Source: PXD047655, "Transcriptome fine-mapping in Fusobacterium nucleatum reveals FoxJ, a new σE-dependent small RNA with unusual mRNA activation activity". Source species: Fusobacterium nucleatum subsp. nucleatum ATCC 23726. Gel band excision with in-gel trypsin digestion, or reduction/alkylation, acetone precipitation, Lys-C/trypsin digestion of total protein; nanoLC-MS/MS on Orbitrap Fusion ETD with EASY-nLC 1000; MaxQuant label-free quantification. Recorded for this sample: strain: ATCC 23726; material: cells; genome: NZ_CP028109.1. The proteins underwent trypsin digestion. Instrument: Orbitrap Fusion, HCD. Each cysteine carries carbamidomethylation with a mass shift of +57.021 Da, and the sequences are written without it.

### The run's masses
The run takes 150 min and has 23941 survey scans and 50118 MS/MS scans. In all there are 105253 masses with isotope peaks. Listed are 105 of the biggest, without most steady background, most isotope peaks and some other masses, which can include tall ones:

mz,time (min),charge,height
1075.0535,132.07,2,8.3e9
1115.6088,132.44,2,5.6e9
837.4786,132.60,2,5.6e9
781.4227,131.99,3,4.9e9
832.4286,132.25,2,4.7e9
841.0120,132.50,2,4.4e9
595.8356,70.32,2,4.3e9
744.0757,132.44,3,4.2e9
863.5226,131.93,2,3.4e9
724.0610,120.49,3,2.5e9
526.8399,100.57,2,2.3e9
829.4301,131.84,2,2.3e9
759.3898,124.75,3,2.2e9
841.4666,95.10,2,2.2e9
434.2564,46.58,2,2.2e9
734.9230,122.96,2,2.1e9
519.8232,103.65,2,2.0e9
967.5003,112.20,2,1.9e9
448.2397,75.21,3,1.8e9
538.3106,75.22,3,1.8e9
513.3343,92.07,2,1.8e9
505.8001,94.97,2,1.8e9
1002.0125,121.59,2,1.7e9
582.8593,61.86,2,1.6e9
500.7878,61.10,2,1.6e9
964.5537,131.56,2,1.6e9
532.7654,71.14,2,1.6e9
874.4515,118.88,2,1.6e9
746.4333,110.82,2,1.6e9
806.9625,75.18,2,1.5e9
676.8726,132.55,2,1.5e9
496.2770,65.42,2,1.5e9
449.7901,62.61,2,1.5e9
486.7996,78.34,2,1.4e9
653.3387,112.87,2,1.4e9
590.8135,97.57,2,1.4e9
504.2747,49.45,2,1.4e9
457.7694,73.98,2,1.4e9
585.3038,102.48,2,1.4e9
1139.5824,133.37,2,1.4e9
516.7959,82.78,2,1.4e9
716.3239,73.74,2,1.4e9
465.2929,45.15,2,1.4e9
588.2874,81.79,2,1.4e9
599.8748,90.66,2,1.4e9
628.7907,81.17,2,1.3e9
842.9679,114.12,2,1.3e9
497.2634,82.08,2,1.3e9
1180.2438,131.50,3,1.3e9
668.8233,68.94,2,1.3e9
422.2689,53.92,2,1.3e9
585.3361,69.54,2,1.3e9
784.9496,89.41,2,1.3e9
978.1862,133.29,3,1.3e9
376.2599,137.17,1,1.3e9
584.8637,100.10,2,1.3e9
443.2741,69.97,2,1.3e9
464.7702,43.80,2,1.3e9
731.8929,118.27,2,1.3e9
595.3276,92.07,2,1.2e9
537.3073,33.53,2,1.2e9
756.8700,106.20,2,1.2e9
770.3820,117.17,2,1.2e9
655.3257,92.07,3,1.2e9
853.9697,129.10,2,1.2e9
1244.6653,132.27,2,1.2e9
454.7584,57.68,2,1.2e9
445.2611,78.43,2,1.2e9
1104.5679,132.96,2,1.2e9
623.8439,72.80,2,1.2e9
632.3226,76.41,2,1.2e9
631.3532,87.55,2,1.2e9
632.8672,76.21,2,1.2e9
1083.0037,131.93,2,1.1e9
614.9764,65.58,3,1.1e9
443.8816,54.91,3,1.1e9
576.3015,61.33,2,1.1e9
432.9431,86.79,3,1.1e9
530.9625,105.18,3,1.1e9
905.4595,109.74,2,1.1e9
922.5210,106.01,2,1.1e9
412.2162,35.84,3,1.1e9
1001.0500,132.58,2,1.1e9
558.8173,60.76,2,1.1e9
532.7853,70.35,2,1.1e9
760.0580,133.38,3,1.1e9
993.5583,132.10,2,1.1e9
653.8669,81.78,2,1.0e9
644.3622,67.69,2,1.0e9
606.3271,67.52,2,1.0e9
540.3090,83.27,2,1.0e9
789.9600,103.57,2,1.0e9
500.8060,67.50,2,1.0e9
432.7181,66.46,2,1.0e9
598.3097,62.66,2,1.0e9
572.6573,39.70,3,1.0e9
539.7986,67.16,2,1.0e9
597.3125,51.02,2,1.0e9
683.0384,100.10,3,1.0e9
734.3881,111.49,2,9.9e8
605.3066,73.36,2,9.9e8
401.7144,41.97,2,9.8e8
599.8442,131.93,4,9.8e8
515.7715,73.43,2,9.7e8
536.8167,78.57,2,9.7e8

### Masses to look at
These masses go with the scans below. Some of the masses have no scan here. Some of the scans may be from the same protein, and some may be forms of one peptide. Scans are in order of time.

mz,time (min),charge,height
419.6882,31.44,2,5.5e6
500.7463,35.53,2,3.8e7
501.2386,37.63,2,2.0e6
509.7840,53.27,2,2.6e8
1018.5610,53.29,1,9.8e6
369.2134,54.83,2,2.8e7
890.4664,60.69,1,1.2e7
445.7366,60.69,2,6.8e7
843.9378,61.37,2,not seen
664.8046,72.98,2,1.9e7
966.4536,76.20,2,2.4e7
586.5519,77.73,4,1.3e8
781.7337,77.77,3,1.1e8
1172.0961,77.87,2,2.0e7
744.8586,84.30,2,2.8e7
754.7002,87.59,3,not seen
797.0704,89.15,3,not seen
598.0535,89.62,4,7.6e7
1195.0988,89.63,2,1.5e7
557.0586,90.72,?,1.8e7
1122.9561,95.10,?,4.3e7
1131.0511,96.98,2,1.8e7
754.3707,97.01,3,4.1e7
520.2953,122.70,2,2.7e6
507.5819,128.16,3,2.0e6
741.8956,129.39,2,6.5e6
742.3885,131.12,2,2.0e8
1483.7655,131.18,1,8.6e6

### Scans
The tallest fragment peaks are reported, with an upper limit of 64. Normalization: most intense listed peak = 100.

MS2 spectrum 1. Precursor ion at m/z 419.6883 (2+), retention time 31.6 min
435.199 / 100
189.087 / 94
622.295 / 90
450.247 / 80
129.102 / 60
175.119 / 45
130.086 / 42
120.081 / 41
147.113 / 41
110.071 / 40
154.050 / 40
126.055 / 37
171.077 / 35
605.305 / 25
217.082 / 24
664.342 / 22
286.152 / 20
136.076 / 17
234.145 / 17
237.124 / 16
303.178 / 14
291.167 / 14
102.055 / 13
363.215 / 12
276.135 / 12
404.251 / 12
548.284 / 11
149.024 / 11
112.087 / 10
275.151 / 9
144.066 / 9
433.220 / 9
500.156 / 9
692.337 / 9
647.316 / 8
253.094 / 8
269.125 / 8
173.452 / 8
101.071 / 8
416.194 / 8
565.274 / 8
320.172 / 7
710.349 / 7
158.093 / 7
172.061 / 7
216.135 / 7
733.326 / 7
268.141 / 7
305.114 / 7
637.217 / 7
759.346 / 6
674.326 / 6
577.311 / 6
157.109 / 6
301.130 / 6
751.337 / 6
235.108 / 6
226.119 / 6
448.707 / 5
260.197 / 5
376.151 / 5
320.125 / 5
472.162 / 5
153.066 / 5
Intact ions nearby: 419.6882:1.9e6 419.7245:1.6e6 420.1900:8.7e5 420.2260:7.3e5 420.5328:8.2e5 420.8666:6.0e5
Labelled peaks:
* 189.087 = a2+
* 622.295 = y5+
* 450.247 = y3+
* 175.119 = y1+
* 120.081 = Imm-F
* 217.082 = b2+
* 286.152 = y2-NH3+
* 303.178 = y2+
* 102.055 = Imm-E
* 112.087 = Imm-R-NH3
* 433.220 = y3-NH3+
* 101.071 = Imm-Q
* 565.274 = y4+
* 158.093 = y1-NH3+
* 733.326 = y6-H2O+
* 157.109 = y1-H2O+
* 751.337 = y6+
* 320.125 = int(GDF)
Sequences that fit:
1. SEGDFQR, probability 0.99
From: Peptidyl-prolyl cis-trans isomerase (HMPREF0397_1674, D5REN9)
Apparently also in the isolation window: RYDIGSK, charge 2, m/z 419.72; its peaks: y1+ 147.113, y2+ 234.145, y3+ 291.167, b2+ 320.172, y4+ 404.251, b3+ 435.199, b4+ 548.284, b5+ 605.305, b6+ 692.337

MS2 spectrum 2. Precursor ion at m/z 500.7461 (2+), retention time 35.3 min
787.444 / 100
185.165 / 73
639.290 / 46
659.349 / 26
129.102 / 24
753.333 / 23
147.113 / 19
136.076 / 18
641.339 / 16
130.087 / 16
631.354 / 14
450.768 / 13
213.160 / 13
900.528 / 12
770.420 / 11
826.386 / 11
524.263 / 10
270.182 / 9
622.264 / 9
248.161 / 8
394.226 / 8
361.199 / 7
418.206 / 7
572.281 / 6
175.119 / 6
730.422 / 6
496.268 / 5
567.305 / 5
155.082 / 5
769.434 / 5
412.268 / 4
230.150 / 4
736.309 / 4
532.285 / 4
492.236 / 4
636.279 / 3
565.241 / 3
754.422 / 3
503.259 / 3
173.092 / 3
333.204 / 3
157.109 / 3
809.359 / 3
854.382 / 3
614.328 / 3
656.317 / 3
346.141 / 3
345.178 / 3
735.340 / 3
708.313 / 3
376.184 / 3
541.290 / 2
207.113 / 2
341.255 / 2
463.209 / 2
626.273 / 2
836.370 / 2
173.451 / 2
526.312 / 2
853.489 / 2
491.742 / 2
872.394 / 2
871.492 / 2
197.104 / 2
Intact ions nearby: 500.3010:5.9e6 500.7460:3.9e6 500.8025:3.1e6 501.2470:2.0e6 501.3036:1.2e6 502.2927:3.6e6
Labelled peaks:
* 639.290 = b5+
* 129.102 = y1-H2O+
* 753.333 = b6+
* 147.113 = y1+
* 136.076 = Imm-Y
* 130.087 = y1-NH3+
* 826.386 = a7+
* 524.263 = b4+
* 622.264 = b5-NH3+
* 248.161 = y2+
* 361.199 = b3+
* 496.268 = a4+
* 230.150 = y2-H2O+
* 736.309 = b6-NH3+
* 492.236 = precursor-NH3++
* 333.204 = a3+
* 854.382 = b7+
* 345.178 = y3-NH3+
* 836.370 = b7-H2O+
* 491.742 = precursor-H2O++
* 197.104 = b2-NH3+
Sequences that fit:
1. RGFYDNTK, probability 0.99
From: Peptidyl-prolyl cis-trans isomerase (HMPREF0397_1674, D5REN9)
Apparently also in the isolation window: VIGVVRNDK, charge 2, m/z 500.30; its peaks: b2+ 213.160, b3+ 270.182, y3+ 376.184, y4+ 532.285, y5+ 631.354, y6+ 730.422, y7+ 787.444, b8+ 853.489, y8+ 900.528

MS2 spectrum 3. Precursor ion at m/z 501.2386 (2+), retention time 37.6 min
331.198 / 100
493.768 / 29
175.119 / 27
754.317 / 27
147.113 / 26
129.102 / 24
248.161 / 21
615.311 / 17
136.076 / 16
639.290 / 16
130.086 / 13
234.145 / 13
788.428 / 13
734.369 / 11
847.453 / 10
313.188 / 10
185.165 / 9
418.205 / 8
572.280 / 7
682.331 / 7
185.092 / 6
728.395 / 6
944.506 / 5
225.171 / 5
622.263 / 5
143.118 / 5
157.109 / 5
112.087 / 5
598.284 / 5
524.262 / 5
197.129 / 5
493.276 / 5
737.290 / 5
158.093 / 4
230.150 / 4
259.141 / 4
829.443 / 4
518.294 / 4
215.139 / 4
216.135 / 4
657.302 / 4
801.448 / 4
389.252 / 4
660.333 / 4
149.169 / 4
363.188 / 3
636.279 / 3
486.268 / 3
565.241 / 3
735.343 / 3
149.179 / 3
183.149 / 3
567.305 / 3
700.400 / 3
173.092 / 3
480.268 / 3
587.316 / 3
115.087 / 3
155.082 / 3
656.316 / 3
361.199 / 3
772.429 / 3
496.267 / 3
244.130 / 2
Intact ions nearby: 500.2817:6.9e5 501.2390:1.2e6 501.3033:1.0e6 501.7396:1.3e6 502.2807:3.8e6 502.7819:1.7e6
Compared with scan 2, the neutral mass is about 0.99 Da heavier. Recurring here: scan 2's b3+, b4+, b5+, y1+ and y2+. Shifted by that mass: scan 2's b6+ to 754.317.
Labelled peaks:
* 754.317 = b6+
* 147.113 = y1+
* 129.102 = y1-H2O+
* 248.161 = y2+
* 136.076 = Imm-Y
* 639.290 = b5+
* 130.086 = y1-NH3+
* 622.263 = b5-NH3+
* 112.087 = Imm-R-NH3
* 524.262 = b4+
* 737.290 = b6-NH3+
* 230.150 = y2-H2O+
* 363.188 = y3+
* 361.199 = b3+
* 496.267 = a4+
Sequences that fit:
1. RGFYDN(+0.98)TK, probability 0.99
From: Peptidyl-prolyl cis-trans isomerase (HMPREF0397_1674, D5REN9)

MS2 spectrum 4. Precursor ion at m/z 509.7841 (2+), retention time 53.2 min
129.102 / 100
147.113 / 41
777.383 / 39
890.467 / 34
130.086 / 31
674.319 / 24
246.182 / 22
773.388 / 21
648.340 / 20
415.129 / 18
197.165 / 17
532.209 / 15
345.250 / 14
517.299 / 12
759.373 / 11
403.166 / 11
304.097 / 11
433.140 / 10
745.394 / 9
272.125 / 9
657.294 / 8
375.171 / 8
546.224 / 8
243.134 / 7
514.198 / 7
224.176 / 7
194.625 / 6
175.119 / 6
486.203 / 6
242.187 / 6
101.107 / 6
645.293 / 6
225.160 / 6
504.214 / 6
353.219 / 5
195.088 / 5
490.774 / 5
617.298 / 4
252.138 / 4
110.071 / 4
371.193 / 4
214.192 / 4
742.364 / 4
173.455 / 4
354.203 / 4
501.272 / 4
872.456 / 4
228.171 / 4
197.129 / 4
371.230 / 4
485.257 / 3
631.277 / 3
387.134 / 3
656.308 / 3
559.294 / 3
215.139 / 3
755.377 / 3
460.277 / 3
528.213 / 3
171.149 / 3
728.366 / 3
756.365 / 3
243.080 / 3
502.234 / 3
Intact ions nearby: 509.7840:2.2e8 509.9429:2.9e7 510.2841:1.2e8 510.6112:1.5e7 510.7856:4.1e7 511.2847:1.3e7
Labelled peaks:
* 129.102 = y1-H2O+
* 147.113 = y1+
* 777.383 = y7+
* 890.467 = y8+
* 130.086 = y1-NH3+
* 674.319 = b6+
* 246.182 = y2+
* 773.388 = b7+
* 648.340 = y6+
* 345.250 = y3+
* 517.299 = y5+
* 759.373 = y7-H2O+
* 403.166 = int(MGDV)
* 304.097 = int(MGD)
* 433.140 = int(EMGD)
* 745.394 = a7+
* 272.125 = int(GDV)
* 657.294 = b6-NH3+
* 243.134 = int(LE)
* 224.176 = b2-H2O+
* 242.187 = b2+
* 101.107 = a1+
* 225.160 = b2-NH3+
* 353.219 = b3-H2O+
* 371.193 = int(GDVV)
* 214.192 = a2+
* 354.203 = b3-NH3+
* 501.272 = precursor-NH3++
* 872.456 = b8+
* 228.171 = y2-H2O+
* 371.230 = b3+
* 656.308 = b6-H2O+
* 559.294 = b5+
* 215.139 = int(LE-CO)
* 755.377 = b7-H2O+
* 460.277 = y4+
* 756.365 = b7-NH3+
Sequences that fit:
1. KLEMGDVVK, probability 0.99
From: Peptidyl-prolyl cis-trans isomerase (HMPREF0397_1674, D5REN9)

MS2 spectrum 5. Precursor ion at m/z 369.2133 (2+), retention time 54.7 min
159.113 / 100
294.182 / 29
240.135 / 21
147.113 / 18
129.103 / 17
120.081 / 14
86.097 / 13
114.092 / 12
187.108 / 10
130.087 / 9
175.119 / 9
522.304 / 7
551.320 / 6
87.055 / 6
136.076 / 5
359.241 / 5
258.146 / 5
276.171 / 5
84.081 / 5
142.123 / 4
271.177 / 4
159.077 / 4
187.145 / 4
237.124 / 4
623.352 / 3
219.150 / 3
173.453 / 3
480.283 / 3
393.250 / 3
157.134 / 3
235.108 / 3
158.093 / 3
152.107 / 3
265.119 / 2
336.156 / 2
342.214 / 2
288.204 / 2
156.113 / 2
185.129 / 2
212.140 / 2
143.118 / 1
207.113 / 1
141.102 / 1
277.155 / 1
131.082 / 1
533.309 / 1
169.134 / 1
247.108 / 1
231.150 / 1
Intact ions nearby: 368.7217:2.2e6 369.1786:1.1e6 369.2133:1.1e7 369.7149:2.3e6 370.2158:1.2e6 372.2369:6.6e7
Labelled peaks:
* 159.113 = a2+
* 294.182 = y2+
* 240.135 = b3-H2O+
* 147.113 = y1+
* 129.103 = y1-H2O+
* 120.081 = Imm-F
* 187.108 = b2+
* 130.087 = y1-NH3+
* 551.320 = y5+
* 258.146 = b3+
* 276.171 = y2-H2O+
* 84.081 = Imm-K-NH3
* 159.077 = int(AS)
* 480.283 = y4+
* 393.250 = y3+
* 277.155 = y2-NH3+
* 131.082 = int(AS-CO)
* 533.309 = y5-H2O+
Sequences that fit:
1. SVASVFK, probability 0.99
From: Peptidyl-prolyl cis-trans isomerase (HMPREF0397_1674, D5REN9)

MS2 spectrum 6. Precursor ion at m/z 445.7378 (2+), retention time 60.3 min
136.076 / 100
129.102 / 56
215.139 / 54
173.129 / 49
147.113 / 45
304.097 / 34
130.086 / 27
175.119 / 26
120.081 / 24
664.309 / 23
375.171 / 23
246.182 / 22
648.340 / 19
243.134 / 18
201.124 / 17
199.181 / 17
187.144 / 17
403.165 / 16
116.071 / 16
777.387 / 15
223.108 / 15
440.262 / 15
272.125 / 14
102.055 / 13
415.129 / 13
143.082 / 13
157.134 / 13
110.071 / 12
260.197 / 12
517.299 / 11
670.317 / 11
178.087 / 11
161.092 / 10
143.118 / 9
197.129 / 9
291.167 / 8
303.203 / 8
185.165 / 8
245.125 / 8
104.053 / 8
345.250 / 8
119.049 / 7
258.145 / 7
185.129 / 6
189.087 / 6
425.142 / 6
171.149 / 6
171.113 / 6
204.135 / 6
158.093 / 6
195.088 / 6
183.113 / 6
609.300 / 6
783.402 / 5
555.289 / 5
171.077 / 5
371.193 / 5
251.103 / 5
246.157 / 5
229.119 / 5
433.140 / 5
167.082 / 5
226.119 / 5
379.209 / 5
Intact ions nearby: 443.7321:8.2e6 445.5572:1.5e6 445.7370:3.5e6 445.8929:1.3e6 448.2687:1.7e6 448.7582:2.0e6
Relative to scan 4, the neutral mass is about 128.09 Da lighter. Recurring here: scan 4's y1+, y2+, y3+, y5+, y6+ and y7+. Moved by the same mass: that scan's b3+ to 243.134 (b2+ here).
Labelled peaks:
* 129.102 = y1-H2O+
* 215.139 = a2+
* 147.113 = y1+
* 304.097 = int(MGD)
* 130.086 = y1-NH3+
* 246.182 = y2+
* 648.340 = y6+
* 243.134 = b2+
* 403.165 = int(MGDV)
* 777.387 = y7+
* 272.125 = int(GDV)
* 102.055 = Imm-E
* 517.299 = y5+
* 104.053 = Imm-M
* 345.250 = y3+
* 371.193 = int(GDVV)
* 433.140 = int(EMGD)
Sequences that fit:
1. LEMGDVVK, probability 0.99
From: Peptidyl-prolyl cis-trans isomerase (HMPREF0397_1674, D5REN9)

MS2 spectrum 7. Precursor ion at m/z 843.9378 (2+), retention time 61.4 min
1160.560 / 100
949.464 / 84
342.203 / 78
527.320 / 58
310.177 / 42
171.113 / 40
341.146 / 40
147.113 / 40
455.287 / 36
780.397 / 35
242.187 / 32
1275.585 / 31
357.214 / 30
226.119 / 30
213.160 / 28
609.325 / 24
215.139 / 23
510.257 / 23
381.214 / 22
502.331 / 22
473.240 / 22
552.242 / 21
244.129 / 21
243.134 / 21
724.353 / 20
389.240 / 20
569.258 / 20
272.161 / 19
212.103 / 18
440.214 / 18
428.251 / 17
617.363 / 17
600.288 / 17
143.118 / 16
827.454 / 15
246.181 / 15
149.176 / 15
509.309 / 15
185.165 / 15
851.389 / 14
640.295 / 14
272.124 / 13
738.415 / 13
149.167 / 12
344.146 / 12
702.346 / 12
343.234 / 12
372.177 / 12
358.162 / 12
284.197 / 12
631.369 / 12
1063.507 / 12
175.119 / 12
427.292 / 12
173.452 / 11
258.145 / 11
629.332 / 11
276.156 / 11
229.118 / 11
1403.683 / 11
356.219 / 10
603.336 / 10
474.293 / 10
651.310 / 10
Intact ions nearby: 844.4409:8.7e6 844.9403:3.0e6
Labelled peaks:
* 1160.560 = y10+
* 949.464 = y8+
* 527.320 = b5+
* 310.177 = y2+
* 171.113 = b2+
* 341.146 = int(PQD)
* 147.113 = y1+
* 1275.585 = y11+
* 357.214 = int(IKD)
* 609.325 = y5+
* 510.257 = y4+
* 381.214 = y3+
* 552.242 = int(PNPQD)
* 724.353 = y6+
* 569.258 = int(PQDVE)
* 440.214 = int(PQDV)
* 428.251 = int(AIKD)
* 143.118 = a2+
* 509.309 = b5-H2O+
* 640.295 = int(PQDVEA)
* 738.415 = b7+
* 344.146 = int(DVE)
* 702.346 = y12++
* 284.197 = b3+
* 1063.507 = y9+
* 1403.683 = y12+
* 651.310 = int(PNPQDV)
Sequences that fit:
1. VAIKDPNPQDVEAYK, probability 0.99
From: Peptidyl-prolyl cis-trans isomerase (HMPREF0397_1674, D5REN9)

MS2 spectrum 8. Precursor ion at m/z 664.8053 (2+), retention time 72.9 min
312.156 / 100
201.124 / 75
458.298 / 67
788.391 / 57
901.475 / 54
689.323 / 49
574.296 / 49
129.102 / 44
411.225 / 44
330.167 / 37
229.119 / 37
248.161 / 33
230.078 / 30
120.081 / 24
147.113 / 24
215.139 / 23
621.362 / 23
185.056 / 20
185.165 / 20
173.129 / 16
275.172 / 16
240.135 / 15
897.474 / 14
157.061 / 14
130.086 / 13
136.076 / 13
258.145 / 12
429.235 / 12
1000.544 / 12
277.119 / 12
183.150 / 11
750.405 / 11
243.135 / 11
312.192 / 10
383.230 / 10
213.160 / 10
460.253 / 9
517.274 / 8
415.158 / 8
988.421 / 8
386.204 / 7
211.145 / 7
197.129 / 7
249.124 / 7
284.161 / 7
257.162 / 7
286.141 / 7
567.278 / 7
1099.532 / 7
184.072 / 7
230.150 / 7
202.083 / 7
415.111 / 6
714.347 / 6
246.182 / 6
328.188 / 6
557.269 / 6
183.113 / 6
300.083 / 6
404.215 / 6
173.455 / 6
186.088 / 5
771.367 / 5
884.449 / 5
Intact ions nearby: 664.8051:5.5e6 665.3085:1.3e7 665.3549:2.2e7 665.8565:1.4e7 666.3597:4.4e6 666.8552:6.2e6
Labelled peaks:
* 458.298 = y4+
* 129.102 = y1-H2O+
* 248.161 = y2+
* 120.081 = Imm-F
* 147.113 = y1+
* 621.362 = y5+
* 897.474 = y7+
* 130.086 = y1-NH3+
* 136.076 = Imm-Y
* 750.405 = y6+
* 230.150 = y2-H2O+
* 415.111 = b4-NH3+
* 300.083 = b3-H2O+
Sequences that fit:
1. DDSNFEYPITK, probability 0.99
From: a variant or close relative of Peptidyl-prolyl cis-trans isomerase (HMPREF0397_1674, D5REN9)
Apparently also in the isolation window: DLTVIVDGGGQQK, charge 2, m/z 665.35; its peaks: b2+ 229.119, y2+ 275.172, b3+ 330.167, b4+ 429.235, y4+ 460.253, y5+ 517.274, y6+ 574.296, y7+ 689.323, y8+ 788.391, y9+ 901.475, y10+ 1000.544

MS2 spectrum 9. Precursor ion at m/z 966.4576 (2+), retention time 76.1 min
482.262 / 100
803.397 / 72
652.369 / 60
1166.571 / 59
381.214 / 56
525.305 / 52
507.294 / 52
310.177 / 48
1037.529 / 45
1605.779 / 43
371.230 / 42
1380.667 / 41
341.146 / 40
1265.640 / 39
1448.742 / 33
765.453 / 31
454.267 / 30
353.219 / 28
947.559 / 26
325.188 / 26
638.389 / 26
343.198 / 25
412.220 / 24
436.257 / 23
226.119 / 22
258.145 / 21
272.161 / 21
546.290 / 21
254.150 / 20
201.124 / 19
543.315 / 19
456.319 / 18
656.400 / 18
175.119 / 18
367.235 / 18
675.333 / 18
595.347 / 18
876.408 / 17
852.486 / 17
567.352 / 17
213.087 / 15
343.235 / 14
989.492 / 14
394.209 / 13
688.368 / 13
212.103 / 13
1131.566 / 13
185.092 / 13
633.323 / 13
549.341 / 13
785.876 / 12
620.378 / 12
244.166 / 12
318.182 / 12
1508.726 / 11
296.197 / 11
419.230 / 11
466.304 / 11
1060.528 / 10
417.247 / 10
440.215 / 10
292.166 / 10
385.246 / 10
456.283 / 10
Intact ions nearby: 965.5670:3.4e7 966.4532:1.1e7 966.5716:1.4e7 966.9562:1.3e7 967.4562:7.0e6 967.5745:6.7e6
Labelled peaks:
* 803.397 = y13++
* 1166.571 = y9+
* 1037.529 = y8+
* 1605.779 = y13+
* 1380.667 = y11+
* 341.146 = int(PQD)
* 1265.640 = y10+
* 546.290 = y4+
* 175.119 = y1+
* 675.333 = y5+
* 213.087 = b2+
* 185.092 = a2+
* 633.323 = y10++
* 1508.726 = y12+
* 417.247 = y3+
* 440.215 = int(PQDV)
Sequences that fit:
1. DPNPQDVEAYKEELER, probability 0.99
From: Peptidyl-prolyl cis-trans isomerase (HMPREF0397_1674, D5REN9)

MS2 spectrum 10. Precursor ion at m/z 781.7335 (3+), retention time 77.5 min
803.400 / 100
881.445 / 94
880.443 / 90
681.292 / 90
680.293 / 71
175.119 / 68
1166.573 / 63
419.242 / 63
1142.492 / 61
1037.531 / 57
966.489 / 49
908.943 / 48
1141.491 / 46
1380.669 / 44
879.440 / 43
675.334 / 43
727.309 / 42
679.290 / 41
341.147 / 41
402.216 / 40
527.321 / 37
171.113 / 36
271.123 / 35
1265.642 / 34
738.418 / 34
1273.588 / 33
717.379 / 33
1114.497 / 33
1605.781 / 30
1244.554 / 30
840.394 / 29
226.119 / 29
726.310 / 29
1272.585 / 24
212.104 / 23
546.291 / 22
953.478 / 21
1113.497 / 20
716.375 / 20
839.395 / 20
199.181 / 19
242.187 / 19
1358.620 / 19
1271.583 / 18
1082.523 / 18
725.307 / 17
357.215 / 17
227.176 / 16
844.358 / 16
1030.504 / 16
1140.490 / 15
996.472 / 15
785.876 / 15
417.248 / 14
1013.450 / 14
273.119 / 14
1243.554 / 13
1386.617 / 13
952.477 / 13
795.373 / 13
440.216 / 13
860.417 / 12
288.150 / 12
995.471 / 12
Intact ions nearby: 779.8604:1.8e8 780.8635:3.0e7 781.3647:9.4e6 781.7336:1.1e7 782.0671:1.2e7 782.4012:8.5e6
Relative to scan 9, the neutral mass is about 411.28 Da heavier. The peaks in common include that scan's y4+, y5+, y8+, y9+, y10+, y11+, y13+ and y13++.
Labelled peaks:
* 803.400 = y13++
* 175.119 = y1+
* 1166.573 = y9+
* 1037.531 = y8+
* 966.489 = y7+
* 908.943 = y15++
* 1380.669 = y11+
* 675.334 = y5+
* 341.147 = int(PQD)
* 402.216 = y6++
* 527.321 = b5+
* 171.113 = b2+
* 1265.642 = y10+
* 738.418 = b7+
* 1605.781 = y13+
* 546.291 = y4+
* 357.215 = int(IKD)
* 1030.504 = y17++
* 417.248 = y3+
* 440.216 = int(PQDV)
* 860.417 = y14++
Sequences that fit:
1. VAIKDPNPQDVEAYKEELER, probability 0.99
From: Peptidyl-prolyl cis-trans isomerase (HMPREF0397_1674, D5REN9)

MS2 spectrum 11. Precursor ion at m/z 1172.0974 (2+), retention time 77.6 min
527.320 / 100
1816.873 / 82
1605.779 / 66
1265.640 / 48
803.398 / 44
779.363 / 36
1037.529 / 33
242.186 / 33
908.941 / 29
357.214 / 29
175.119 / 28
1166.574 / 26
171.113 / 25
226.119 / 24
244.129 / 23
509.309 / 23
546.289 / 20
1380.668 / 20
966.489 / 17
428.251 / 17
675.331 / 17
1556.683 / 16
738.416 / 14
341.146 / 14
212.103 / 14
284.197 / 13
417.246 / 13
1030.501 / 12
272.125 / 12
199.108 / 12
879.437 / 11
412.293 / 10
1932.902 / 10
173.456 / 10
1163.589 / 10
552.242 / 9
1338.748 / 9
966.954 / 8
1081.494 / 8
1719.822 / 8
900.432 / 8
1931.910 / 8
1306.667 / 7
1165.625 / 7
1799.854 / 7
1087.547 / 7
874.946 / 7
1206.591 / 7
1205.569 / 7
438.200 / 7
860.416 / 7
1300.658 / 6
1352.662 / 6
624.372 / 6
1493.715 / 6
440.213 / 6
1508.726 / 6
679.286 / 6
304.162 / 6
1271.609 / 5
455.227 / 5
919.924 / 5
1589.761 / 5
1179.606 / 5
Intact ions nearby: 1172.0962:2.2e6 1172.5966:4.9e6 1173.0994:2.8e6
Same neutral mass as scan 10, in a different charge state and at about the same time. Shared peaks include that scan's y9+, y10+, y11+, y13+, y13++, y14++, y15++ and y17++.
Labelled peaks:
* 527.320 = b5+
* 1816.873 = y15+
* 1605.779 = y13+
* 1265.640 = y10+
* 803.398 = y13++
* 1037.529 = y8+
* 242.186 = int(IK)
* 908.941 = y15++
* 357.214 = int(IKD)
* 175.119 = y1+
* 1166.574 = y9+
* 171.113 = b2+
* 226.119 = int(PQ)
* 244.129 = int(KD)
* 509.309 = b5-H2O+
* 546.289 = y4+
* 1380.668 = y11+
* 966.489 = y7+
* 428.251 = int(AIKD)
* 675.331 = y5+
* 738.416 = b7+
* 341.146 = int(PQD)
* 212.103 = int(PN)
* 284.197 = b3+
* 417.246 = y3+
* 1030.501 = y17++
* 412.293 = b4+
* 1932.902 = y16+ M+1
* 1163.589 = precursor-NH3++
* 552.242 = int(PNPQD)
* 1719.822 = y14+
* 900.432 = y15-NH3++
* 1931.910 = y16+
* 1306.667 = b12+
* 1799.854 = y15-NH3+
* 860.416 = y14++
* 624.372 = b6+
* 440.213 = int(PQDV)
* 1508.726 = y12+
* 304.162 = y2+
* 455.227 = int(KDPN)
Sequences that fit:
1. VAIKDPNPQDVEAYKEELER, probability 0.99
From: Peptidyl-prolyl cis-trans isomerase (HMPREF0397_1674, D5REN9)

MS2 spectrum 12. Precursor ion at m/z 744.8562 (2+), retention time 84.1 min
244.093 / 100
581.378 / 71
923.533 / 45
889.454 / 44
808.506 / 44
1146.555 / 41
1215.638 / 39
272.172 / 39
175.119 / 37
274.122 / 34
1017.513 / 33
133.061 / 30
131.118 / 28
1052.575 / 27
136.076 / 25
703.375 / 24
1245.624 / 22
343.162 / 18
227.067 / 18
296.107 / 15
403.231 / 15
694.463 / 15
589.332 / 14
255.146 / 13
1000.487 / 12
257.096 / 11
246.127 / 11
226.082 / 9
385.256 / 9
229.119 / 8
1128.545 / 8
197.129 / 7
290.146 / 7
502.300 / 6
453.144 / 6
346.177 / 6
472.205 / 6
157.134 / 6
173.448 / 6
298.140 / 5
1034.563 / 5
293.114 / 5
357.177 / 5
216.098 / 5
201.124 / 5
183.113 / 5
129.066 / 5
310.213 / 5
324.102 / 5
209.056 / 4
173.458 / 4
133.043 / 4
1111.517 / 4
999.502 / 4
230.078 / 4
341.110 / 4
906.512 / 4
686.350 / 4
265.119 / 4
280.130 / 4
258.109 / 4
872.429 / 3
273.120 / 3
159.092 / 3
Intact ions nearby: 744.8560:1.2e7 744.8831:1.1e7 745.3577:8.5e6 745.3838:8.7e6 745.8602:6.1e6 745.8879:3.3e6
Labelled peaks:
* 244.093 = b2+
* 889.454 = y7+
* 1146.555 = y9+
* 175.119 = y1+
* 1017.513 = y8+
* 703.375 = y6+
* 1245.624 = y10+
* 343.162 = b3+
* 227.067 = b2-NH3+
* 403.231 = y3+
* 589.332 = y5+
* 1000.487 = y8-NH3+
* 226.082 = b2-H2O+
* 229.119 = int(VE)
* 1128.545 = y9-H2O+
* 290.146 = y2+
* 502.300 = y4+
* 472.205 = b4+
* 357.177 = int(QVE)
* 216.098 = a2+
* 201.124 = int(VE-CO)
* 999.502 = y8-H2O+
* 686.350 = y6-NH3+
* 258.109 = int(EQ)
* 872.429 = y7-NH3+
* 273.120 = y2-NH3+
* 159.092 = Imm-W
Sequences that fit:
1. DQVEQWNSVLDR, probability 0.99
From: Peptidyl-prolyl cis-trans isomerase (HMPREF0397_1674, D5REN9)
Apparently also in the isolation window: LCYENNIPVIPR, charge 2, m/z 744.39; its peaks: y2+ 272.172, b2+ 274.122, y3+ 385.256, y5+ 581.378, y6+ 694.463, y7+ 808.506

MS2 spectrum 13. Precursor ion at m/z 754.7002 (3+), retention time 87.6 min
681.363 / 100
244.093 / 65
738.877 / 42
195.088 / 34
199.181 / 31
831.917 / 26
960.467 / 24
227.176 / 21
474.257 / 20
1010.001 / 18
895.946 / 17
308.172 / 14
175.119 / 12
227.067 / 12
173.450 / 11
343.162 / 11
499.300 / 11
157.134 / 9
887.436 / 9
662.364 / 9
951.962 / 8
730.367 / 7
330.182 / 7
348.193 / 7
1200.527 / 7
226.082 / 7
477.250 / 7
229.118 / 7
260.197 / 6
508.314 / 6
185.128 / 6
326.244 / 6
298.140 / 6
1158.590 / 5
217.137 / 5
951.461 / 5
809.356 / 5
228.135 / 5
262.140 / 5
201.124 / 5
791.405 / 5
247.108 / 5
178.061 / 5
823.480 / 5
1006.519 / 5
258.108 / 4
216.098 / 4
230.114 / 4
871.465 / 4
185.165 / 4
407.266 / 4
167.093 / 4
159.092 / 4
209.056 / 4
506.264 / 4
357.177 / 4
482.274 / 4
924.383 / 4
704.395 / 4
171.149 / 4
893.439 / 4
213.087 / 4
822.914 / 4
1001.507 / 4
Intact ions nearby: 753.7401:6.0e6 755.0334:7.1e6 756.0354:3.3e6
Compared with scan 12, this peptide measures about 773.38 Da heavier. The peaks in common include that scan's b2+, b3+ and y1+.
Labelled peaks:
* 681.363 = y11++
* 244.093 = b2+
* 738.877 = y12++
* 831.917 = y13++
* 960.467 = y15++
* 474.257 = y7++
* 1010.001 = y16++
* 895.946 = y14++
* 175.119 = y1+
* 227.067 = b2-NH3+
* 343.162 = b3+
* 499.300 = y4+
* 887.436 = y14-NH3++
* 662.364 = y5+
* 951.962 = y15-NH3++
* 730.367 = y12-NH3++
* 226.082 = b2-H2O+
* 229.118 = int(VE)
* 1158.590 = y9-NH3+
* 951.461 = y15-H2O++
* 228.135 = int(QV)
* 201.124 = int(VE-CO)
* 791.405 = y6+
* 258.108 = int(EQ)
* 216.098 = a2+
* 230.114 = int(EQ-CO)
* 159.092 = Imm-W
* 357.177 = int(QVE)
* 482.274 = y4-NH3+
* 822.914 = y13-H2O++
Sequences that fit:
1. DQVEQWN(+0.98)SVLDREYPNLR, probability 0.99
From: Peptidyl-prolyl cis-trans isomerase (HMPREF0397_1674, D5REN9)

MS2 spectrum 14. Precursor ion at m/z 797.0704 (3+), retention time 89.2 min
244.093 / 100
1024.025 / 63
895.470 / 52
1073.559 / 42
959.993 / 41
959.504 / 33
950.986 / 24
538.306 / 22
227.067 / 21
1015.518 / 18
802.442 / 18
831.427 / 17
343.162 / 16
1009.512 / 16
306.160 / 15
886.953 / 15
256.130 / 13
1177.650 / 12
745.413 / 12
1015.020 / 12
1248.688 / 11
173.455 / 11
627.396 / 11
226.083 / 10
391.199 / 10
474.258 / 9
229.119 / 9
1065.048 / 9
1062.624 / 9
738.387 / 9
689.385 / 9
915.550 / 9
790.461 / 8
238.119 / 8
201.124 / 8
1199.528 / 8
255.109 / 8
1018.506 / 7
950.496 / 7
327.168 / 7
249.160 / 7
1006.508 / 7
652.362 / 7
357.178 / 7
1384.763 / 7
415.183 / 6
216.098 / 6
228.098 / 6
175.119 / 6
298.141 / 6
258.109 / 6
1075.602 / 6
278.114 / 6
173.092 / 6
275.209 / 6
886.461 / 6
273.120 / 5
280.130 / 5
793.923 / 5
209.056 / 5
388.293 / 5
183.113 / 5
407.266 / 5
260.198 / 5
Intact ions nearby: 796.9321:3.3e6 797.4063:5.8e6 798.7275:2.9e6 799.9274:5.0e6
Compared with scan 12, this peptide measures about 900.49 Da heavier. Shared peaks include scan 12's b2+ and b3+. Shifted by that mass: scan 12's y1+ to 1075.602 (y8+ here).
Labelled peaks:
* 244.093 = b2+
* 1024.025 = y16++
* 895.470 = y14++
* 1073.559 = y17++
* 959.504 = y15++
* 950.986 = y15-NH3++
* 538.306 = y8++
* 227.067 = b2-NH3+
* 1015.518 = y16-NH3++
* 802.442 = y13++
* 343.162 = b3+
* 886.953 = y14-NH3++
* 745.413 = y12++
* 1015.020 = y16-H2O++
* 627.396 = y5+
* 226.083 = b2-H2O+
* 229.119 = int(VE)
* 1065.048 = y17-NH3++
* 790.461 = y6+
* 201.124 = int(VE-CO)
* 950.496 = y15-H2O++
* 652.362 = y10++
* 357.178 = int(QVE)
* 1384.763 = y11-H2O+
* 216.098 = a2+
* 258.109 = int(EQ)
* 1075.602 = y8+
* 886.461 = y14-H2O++
* 793.923 = y13-NH3++
Sequences that fit:
1. DQVEQWNSVLDREYPNLRK, probability 0.99
From: Peptidyl-prolyl cis-trans isomerase (HMPREF0397_1674, D5REN9)

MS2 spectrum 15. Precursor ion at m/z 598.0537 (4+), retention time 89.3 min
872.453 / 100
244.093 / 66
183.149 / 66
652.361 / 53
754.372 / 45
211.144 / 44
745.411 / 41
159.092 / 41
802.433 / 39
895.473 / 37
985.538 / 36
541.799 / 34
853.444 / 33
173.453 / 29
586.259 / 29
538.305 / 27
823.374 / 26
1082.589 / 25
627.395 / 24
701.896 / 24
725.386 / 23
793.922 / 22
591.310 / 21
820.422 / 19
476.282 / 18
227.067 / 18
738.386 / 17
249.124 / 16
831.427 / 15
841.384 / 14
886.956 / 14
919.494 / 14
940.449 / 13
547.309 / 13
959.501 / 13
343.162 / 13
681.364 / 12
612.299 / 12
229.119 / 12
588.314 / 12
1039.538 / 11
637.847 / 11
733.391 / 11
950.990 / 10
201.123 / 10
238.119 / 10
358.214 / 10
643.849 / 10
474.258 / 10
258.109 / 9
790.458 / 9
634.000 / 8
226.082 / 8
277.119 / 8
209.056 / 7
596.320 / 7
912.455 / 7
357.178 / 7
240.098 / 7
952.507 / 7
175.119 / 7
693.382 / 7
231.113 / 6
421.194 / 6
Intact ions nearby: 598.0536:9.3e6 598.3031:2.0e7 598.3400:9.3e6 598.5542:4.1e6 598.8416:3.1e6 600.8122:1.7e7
The same neutral mass as scan 14, at another charge and at about the same time. Recurring here: that scan's y5+, y6+, y8++, y10++, y12++, y13++, y14++ and y15++.
Labelled peaks:
* 244.093 = b2+
* 652.361 = y10++
* 745.411 = y12++
* 159.092 = Imm-W
* 802.433 = y13++
* 895.473 = y14++
* 538.305 = y8++
* 627.395 = y5+
* 701.896 = y11++
* 793.922 = y13-NH3++
* 227.067 = b2-NH3+
* 886.956 = y14-NH3++
* 919.494 = y7+
* 959.501 = y15++
* 343.162 = b3+
* 950.990 = y15-NH3++
* 643.849 = y10-NH3++
* 790.458 = y6+
* 226.082 = b2-H2O+
* 357.178 = int(QVE)
* 693.382 = y11-NH3++
Sequences that fit:
1. DQVEQWNSVLDREYPNLRK, probability 0.99
From: Peptidyl-prolyl cis-trans isomerase (HMPREF0397_1674, D5REN9)
Apparently also in the isolation window: IPIFINTSYK, charge 2, m/z 598.34; its peaks: b2+ 211.144, y5+ 612.299, y6+ 725.386, y7+ 872.453, y8+ 985.538, y9+ 1082.589

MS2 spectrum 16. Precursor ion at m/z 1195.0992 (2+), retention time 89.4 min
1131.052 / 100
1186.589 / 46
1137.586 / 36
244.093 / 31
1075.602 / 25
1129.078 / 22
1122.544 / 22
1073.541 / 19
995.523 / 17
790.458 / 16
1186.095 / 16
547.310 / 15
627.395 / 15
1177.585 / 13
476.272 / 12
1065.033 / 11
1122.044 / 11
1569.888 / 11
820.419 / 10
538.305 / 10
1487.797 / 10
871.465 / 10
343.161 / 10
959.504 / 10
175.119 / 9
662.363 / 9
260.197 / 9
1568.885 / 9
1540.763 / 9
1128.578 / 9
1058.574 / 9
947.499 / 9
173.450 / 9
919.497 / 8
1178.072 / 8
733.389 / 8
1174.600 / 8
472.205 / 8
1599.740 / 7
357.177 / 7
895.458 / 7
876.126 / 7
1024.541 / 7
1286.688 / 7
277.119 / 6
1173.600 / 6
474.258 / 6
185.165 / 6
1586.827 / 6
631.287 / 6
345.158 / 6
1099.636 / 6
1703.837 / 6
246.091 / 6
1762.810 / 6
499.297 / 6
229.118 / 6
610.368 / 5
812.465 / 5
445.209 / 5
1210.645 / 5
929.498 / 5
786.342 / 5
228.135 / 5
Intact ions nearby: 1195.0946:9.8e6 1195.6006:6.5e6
Same neutral mass as scan 15, in a different charge state and at about the same time. Recurring here: scan 15's b2+, b3+, y5+, y6+, y7+ and y15++.
Labelled peaks:
* 1186.589 = precursor-NH3++
* 1137.586 = y18++
* 244.093 = b2+
* 1075.602 = y8+
* 1129.078 = y18-NH3++
* 1122.544 = b18++ M+1
* 790.458 = y6+
* 1186.095 = precursor-H2O++
* 627.395 = y5+
* 1122.044 = b18++
* 343.161 = b3+
* 959.504 = y15++
* 1128.578 = y18-H2O++
* 1058.574 = y8-NH3+
* 919.497 = y7+
* 1174.600 = y9-NH3+ M+1
* 472.205 = b4+
* 1599.740 = b13+
* 357.177 = int(QVE)
* 1286.688 = y10-NH3+
* 1173.600 = y9-NH3+
* 1586.827 = y13-NH3+
* 1762.810 = b14+
* 229.118 = int(VE)
* 610.368 = y5-NH3+
* 786.342 = b6+
* 228.135 = int(QV)
Sequences that fit:
1. DQVEQWNSVLDREYPNLRK, probability 0.99
From: Peptidyl-prolyl cis-trans isomerase (HMPREF0397_1674, D5REN9)

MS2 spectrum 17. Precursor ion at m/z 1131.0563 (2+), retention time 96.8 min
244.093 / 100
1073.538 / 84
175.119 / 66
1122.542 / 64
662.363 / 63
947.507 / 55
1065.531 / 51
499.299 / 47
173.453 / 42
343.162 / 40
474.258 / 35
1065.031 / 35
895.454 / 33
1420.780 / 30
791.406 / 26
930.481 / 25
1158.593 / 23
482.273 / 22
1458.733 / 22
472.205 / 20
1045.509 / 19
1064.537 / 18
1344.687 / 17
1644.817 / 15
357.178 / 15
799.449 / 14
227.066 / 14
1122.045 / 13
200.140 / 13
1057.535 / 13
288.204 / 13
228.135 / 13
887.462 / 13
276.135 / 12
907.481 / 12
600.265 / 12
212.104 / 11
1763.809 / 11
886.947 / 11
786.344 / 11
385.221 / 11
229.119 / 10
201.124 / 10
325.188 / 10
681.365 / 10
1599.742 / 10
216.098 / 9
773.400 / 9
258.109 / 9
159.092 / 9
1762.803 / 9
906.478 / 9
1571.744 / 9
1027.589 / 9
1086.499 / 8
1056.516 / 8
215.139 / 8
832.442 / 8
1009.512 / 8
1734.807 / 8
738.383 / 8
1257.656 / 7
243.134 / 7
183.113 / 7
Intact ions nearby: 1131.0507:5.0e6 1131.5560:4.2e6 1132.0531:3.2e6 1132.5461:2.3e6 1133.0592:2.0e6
Compared with scan 13, the neutral mass is about 0.98 Da lighter. Recurring here: that scan's b2+, b3+, y1+, y4+, y5+, y6+ and y11++. Moved by the same mass, divided by the ion's charge: that scan's y12++ to 738.383, y14++ to 895.454, y16++ to 1009.512.
Labelled peaks:
* 244.093 = b2+
* 1073.538 = y17++
* 175.119 = y1+
* 1122.542 = precursor-NH3++
* 662.363 = y5+
* 947.507 = y7+
* 1065.531 = y17-NH3++ M+1
* 499.299 = y4+
* 343.162 = b3+
* 1065.031 = y17-NH3++
* 895.454 = y14++
* 791.406 = y6+
* 930.481 = y7-NH3+
* 1158.593 = y9-NH3+
* 482.273 = y4-NH3+
* 1458.733 = y12-NH3+
* 472.205 = b4+
* 1045.509 = y8-NH3+
* 1064.537 = y17-H2O++
* 1344.687 = y11-NH3+
* 1644.817 = y13-NH3+
* 357.178 = int(QVE)
* 227.066 = b2-NH3+
* 1122.045 = precursor-H2O++
* 200.140 = int(QV-CO)
* 288.204 = y2+
* 228.135 = int(QV)
* 600.265 = b5+
* 212.104 = int(PN)
* 1763.809 = b14+ M+1
* 886.947 = y14-NH3++
* 786.344 = b6+
* 385.221 = y3-NH3+
* 229.119 = int(VE)
* 201.124 = int(VE-CO)
* 325.188 = int(PNL)
* 681.365 = y11++
* 1599.742 = b13+
* 216.098 = a2+
* 773.400 = y6-H2O+
* 258.109 = int(EQ)
* 159.092 = Imm-W
* 1762.803 = b14+
* 1571.744 = a13+
* 1009.512 = y16++
* 1734.807 = a14+
* 738.383 = y12++
* 1257.656 = y10-NH3+
Sequences that fit:
1. DQVEQWNSVLDREYPNLR, probability 0.99
From: Peptidyl-prolyl cis-trans isomerase (HMPREF0397_1674, D5REN9)

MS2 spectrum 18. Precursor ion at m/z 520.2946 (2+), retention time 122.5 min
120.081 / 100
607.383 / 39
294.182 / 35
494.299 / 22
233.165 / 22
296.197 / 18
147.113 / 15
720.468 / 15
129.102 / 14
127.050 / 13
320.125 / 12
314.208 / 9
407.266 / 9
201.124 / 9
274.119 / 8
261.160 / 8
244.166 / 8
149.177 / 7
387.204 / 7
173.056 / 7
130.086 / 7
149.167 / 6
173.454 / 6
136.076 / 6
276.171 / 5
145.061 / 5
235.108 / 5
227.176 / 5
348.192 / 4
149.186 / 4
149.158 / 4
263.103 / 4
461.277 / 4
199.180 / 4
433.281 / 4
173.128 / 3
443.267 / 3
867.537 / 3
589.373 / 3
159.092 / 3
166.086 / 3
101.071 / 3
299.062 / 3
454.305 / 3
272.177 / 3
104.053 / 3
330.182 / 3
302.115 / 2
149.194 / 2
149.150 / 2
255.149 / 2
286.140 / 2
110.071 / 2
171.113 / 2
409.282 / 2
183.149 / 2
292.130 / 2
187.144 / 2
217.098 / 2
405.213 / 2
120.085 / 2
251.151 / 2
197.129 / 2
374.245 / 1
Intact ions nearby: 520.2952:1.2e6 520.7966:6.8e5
Labelled peaks:
* 120.081 = Imm-F
* 607.383 = y5+
* 294.182 = y2+
* 494.299 = y4+
* 233.165 = int(FI-CO)
* 296.197 = int(ILS-H2O)
* 147.113 = y1+
* 720.468 = y6+
* 129.102 = y1-H2O+
* 320.125 = b3+
* 314.208 = int(ILS)
* 407.266 = y3+
* 201.124 = int(LS)
* 261.160 = int(FI)
* 173.056 = b2+
* 130.086 = y1-NH3+
* 276.171 = y2-H2O+
* 145.061 = a2+
* 235.108 = int(DF-CO)
* 227.176 = int(IL)
* 348.192 = int(SLF)
* 263.103 = int(DF)
* 461.277 = int(FILS)
* 199.180 = int(IL-CO)
* 173.128 = int(LS-CO)
* 867.537 = y7+
* 589.373 = y5-H2O+
* 330.182 = int(SLF-H2O)
* 302.115 = b3-H2O+
* 292.130 = a3+
* 374.245 = int(FIL)
Sequences that fit:
1. GDFILSLFK, probability 0.99
From: Peptidyl-prolyl cis-trans isomerase (HMPREF0397_1674, D5REN9)

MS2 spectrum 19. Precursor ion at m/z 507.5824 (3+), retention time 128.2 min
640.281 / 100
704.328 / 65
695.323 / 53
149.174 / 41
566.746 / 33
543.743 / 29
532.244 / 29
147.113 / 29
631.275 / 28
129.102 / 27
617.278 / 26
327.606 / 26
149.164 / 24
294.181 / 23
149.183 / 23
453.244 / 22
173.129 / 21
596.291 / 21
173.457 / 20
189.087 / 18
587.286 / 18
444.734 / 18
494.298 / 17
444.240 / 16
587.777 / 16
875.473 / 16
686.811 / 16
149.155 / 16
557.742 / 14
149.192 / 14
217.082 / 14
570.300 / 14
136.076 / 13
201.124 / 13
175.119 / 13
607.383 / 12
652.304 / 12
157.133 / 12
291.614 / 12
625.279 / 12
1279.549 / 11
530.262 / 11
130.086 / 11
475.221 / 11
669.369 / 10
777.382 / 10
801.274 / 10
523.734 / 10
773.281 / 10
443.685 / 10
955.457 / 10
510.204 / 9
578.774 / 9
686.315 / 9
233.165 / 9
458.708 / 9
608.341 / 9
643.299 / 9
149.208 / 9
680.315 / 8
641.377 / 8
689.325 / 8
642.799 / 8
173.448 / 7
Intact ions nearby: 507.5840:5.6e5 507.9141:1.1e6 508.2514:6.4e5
Against scan 18, the neutral mass is about 481.15 Da heavier. Recurring here: scan 18's y1+, y2+, y4+ and y5+. Shifted by that mass: that scan's b3+ to 801.274 (b7+ here).
Labelled peaks:
* 704.328 = y12++
* 695.323 = y12-H2O++
* 147.113 = y1+
* 129.102 = y1-H2O+
* 294.181 = y2+
* 173.129 = a2+
* 596.291 = y10++
* 587.286 = y10-H2O++
* 494.298 = y4+
* 587.777 = y10-NH3++
* 201.124 = b2+
* 607.383 = y5+
* 652.304 = y11-NH3++
* 530.262 = y9-H2O++
* 130.086 = y1-NH3+
* 801.274 = b7+
* 773.281 = a7+
Sequences that fit:
1. ISENGDFILSLFK, carrying a calcium ion in place of two protons (+37.947 Da) at an undetermined site, probability 0.90
From: Peptidyl-prolyl cis-trans isomerase (HMPREF0397_1674, D5REN9)

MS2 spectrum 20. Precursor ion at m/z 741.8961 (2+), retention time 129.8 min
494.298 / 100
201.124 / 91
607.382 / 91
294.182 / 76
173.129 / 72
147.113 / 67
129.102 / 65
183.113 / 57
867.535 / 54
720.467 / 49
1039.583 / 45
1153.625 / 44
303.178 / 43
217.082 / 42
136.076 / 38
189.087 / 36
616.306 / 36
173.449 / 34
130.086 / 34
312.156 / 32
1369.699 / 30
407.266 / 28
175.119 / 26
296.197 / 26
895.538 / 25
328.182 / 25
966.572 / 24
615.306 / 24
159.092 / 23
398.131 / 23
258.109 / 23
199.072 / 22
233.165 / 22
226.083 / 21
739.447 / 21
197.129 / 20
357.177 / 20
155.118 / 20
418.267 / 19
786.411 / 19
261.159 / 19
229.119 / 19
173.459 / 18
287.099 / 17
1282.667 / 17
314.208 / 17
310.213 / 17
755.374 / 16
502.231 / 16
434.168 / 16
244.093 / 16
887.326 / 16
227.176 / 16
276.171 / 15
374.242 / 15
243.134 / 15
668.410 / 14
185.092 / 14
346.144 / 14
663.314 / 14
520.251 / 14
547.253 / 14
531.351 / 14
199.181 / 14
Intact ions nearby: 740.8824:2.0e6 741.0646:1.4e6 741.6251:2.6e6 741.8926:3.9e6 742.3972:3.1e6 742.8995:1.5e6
Relative to scan 19, this peptide measures about 37.95 Da lighter. Shared peaks include that scan's b2+, y1+, y2+, y4+ and y5+.
Labelled peaks:
* 494.298 = y4+
* 201.124 = b2+
* 607.382 = y5+
* 294.182 = y2+
* 173.129 = a2+
* 147.113 = y1+
* 129.102 = y1-H2O+
* 183.113 = b2-H2O+
* 867.535 = y7+
* 720.467 = y6+
* 1039.583 = y9+
* 1153.625 = y10+
* 217.082 = int(SE)
* 189.087 = int(SE-CO)
* 130.086 = y1-NH3+
* 312.156 = b3-H2O+
* 1369.699 = y12+
* 407.266 = y3+
* 296.197 = int(ILS-H2O)
* 199.072 = int(SE-H2O)
* 233.165 = int(FI-CO)
* 226.083 = int(EN-H2O)
* 261.159 = int(FI)
* 287.099 = int(NGD)
* 1282.667 = y11+
* 314.208 = int(ILS)
* 434.168 = int(NGDF)
* 244.093 = int(EN)
* 227.176 = int(IL)
* 276.171 = y2-H2O+
* 374.242 = int(FIL)
* 199.181 = int(IL-CO)
Sequences that fit:
1. ISENGDFILSLFK, probability 0.99
From: Peptidyl-prolyl cis-trans isomerase (HMPREF0397_1674, D5REN9)

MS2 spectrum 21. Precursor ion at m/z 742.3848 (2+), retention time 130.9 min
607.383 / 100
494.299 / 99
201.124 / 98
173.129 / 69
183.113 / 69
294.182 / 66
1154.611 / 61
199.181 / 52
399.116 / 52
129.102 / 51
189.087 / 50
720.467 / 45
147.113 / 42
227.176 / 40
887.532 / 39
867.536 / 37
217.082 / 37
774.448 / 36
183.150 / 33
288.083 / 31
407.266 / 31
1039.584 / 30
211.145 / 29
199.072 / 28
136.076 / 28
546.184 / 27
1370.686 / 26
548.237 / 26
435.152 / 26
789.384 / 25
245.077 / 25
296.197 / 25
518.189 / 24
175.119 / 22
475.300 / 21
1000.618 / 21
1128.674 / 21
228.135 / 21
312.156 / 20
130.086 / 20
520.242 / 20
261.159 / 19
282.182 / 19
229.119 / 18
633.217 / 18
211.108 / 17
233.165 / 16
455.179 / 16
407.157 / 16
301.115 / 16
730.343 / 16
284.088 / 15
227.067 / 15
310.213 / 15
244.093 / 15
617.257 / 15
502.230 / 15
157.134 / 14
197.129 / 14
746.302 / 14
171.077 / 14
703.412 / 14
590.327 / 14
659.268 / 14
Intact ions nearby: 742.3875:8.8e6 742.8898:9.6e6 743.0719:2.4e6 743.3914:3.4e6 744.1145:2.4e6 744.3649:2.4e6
Relative to scan 20, this peptide measures about 0.98 Da heavier. Shared peaks include scan 20's y1+, y2+, y3+, y4+, y5+, y6+, y7+ and y9+. Shifted by that mass: that scan's y10+ to 1154.611, y12+ to 1370.686.
Labelled peaks:
* 607.383 = y5+
* 494.299 = y4+
* 201.124 = b2+
* 173.129 = a2+
* 183.113 = b2-H2O+
* 294.182 = y2+
* 1154.611 = y10+
* 199.181 = int(IL-CO)
* 129.102 = y1-H2O+
* 189.087 = int(SE-CO)
* 720.467 = y6+
* 147.113 = y1+
* 227.176 = int(IL)
* 867.536 = y7+
* 217.082 = int(SE)
* 288.083 = int(N(+0.98)GD)
* 407.266 = y3+
* 1039.584 = y9+
* 199.072 = int(SE-H2O)
* 1370.686 = y12+
* 435.152 = int(N(+0.98)GDF)
* 245.077 = int(EN(+0.98))
* 312.156 = b3-H2O+
* 130.086 = y1-NH3+
* 261.159 = int(FI)
* 233.165 = int(FI-CO)
* 227.067 = int(EN(+0.98)-H2O)
* 746.302 = b7-H2O+
Sequences that fit:
1. ISEN(+0.98)GDFILSLFK, probability 0.99
From: Peptidyl-prolyl cis-trans isomerase (HMPREF0397_1674, D5REN9)

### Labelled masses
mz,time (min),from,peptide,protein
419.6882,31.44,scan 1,SEGDFQR,Peptidyl-prolyl cis-trans isomerase (D5REN9)
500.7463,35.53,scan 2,RGFYDNTK,Peptidyl-prolyl cis-trans isomerase (D5REN9)
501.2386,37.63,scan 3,RGFYDN(+0.98)TK,Peptidyl-prolyl cis-trans isomerase (D5REN9)
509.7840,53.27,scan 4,KLEMGDVVK,Peptidyl-prolyl cis-trans isomerase (D5REN9)
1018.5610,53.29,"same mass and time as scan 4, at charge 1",KLEMGDVVK,Peptidyl-prolyl cis-trans isomerase (D5REN9)
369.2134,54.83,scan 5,SVASVFK,Peptidyl-prolyl cis-trans isomerase (D5REN9)
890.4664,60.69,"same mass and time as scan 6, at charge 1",LEMGDVVK,Peptidyl-prolyl cis-trans isomerase (D5REN9)
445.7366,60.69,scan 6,LEMGDVVK,Peptidyl-prolyl cis-trans isomerase (D5REN9)
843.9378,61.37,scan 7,VAIKDPNPQDVEAYK,Peptidyl-prolyl cis-trans isomerase (D5REN9)
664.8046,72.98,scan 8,DDSNFEYPITK,a variant or close relative of Peptidyl-prolyl cis-trans isomerase (D5REN9)
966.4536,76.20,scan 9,DPNPQDVEAYKEELER,Peptidyl-prolyl cis-trans isomerase (D5REN9)
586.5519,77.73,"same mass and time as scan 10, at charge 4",VAIKDPNPQDVEAYKEELER,Peptidyl-prolyl cis-trans isomerase (D5REN9)
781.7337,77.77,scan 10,VAIKDPNPQDVEAYKEELER,Peptidyl-prolyl cis-trans isomerase (D5REN9)
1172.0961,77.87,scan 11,VAIKDPNPQDVEAYKEELER,Peptidyl-prolyl cis-trans isomerase (D5REN9)
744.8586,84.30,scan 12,DQVEQWNSVLDR,Peptidyl-prolyl cis-trans isomerase (D5REN9)
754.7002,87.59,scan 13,DQVEQWN(+0.98)SVLDREYPNLR,Peptidyl-prolyl cis-trans isomerase (D5REN9)
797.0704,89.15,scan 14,DQVEQWNSVLDREYPNLRK,Peptidyl-prolyl cis-trans isomerase (D5REN9)
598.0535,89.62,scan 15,DQVEQWNSVLDREYPNLRK,Peptidyl-prolyl cis-trans isomerase (D5REN9)
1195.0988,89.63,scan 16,DQVEQWNSVLDREYPNLRK,Peptidyl-prolyl cis-trans isomerase (D5REN9)
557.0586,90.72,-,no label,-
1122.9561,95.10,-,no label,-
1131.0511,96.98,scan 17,DQVEQWNSVLDREYPNLR,Peptidyl-prolyl cis-trans isomerase (D5REN9)
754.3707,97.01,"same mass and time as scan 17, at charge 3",DQVEQWNSVLDREYPNLR,Peptidyl-prolyl cis-trans isomerase (D5REN9)
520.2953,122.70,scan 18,GDFILSLFK,Peptidyl-prolyl cis-trans isomerase (D5REN9)
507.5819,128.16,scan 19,ISENGDFILSLFK + a calcium ion in place of two protons (+37.947 Da) (site open),Peptidyl-prolyl cis-trans isomerase (D5REN9)
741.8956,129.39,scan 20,ISENGDFILSLFK,Peptidyl-prolyl cis-trans isomerase (D5REN9)
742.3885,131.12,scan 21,ISEN(+0.98)GDFILSLFK,Peptidyl-prolyl cis-trans isomerase (D5REN9)
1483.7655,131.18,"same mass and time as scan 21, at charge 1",ISEN(+0.98)GDFILSLFK,Peptidyl-prolyl cis-trans isomerase (D5REN9)

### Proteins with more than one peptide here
- Scans 1, 2, 3, 4, 5, 6, 7, 8, 9, 10, 11, 12, 13, 14, 15, 16, 17, 18, 19, 20 and 21: 14 peptides of Peptidyl-prolyl cis-trans isomerase (HMPREF0397_1674, D5REN9) or of its close relatives.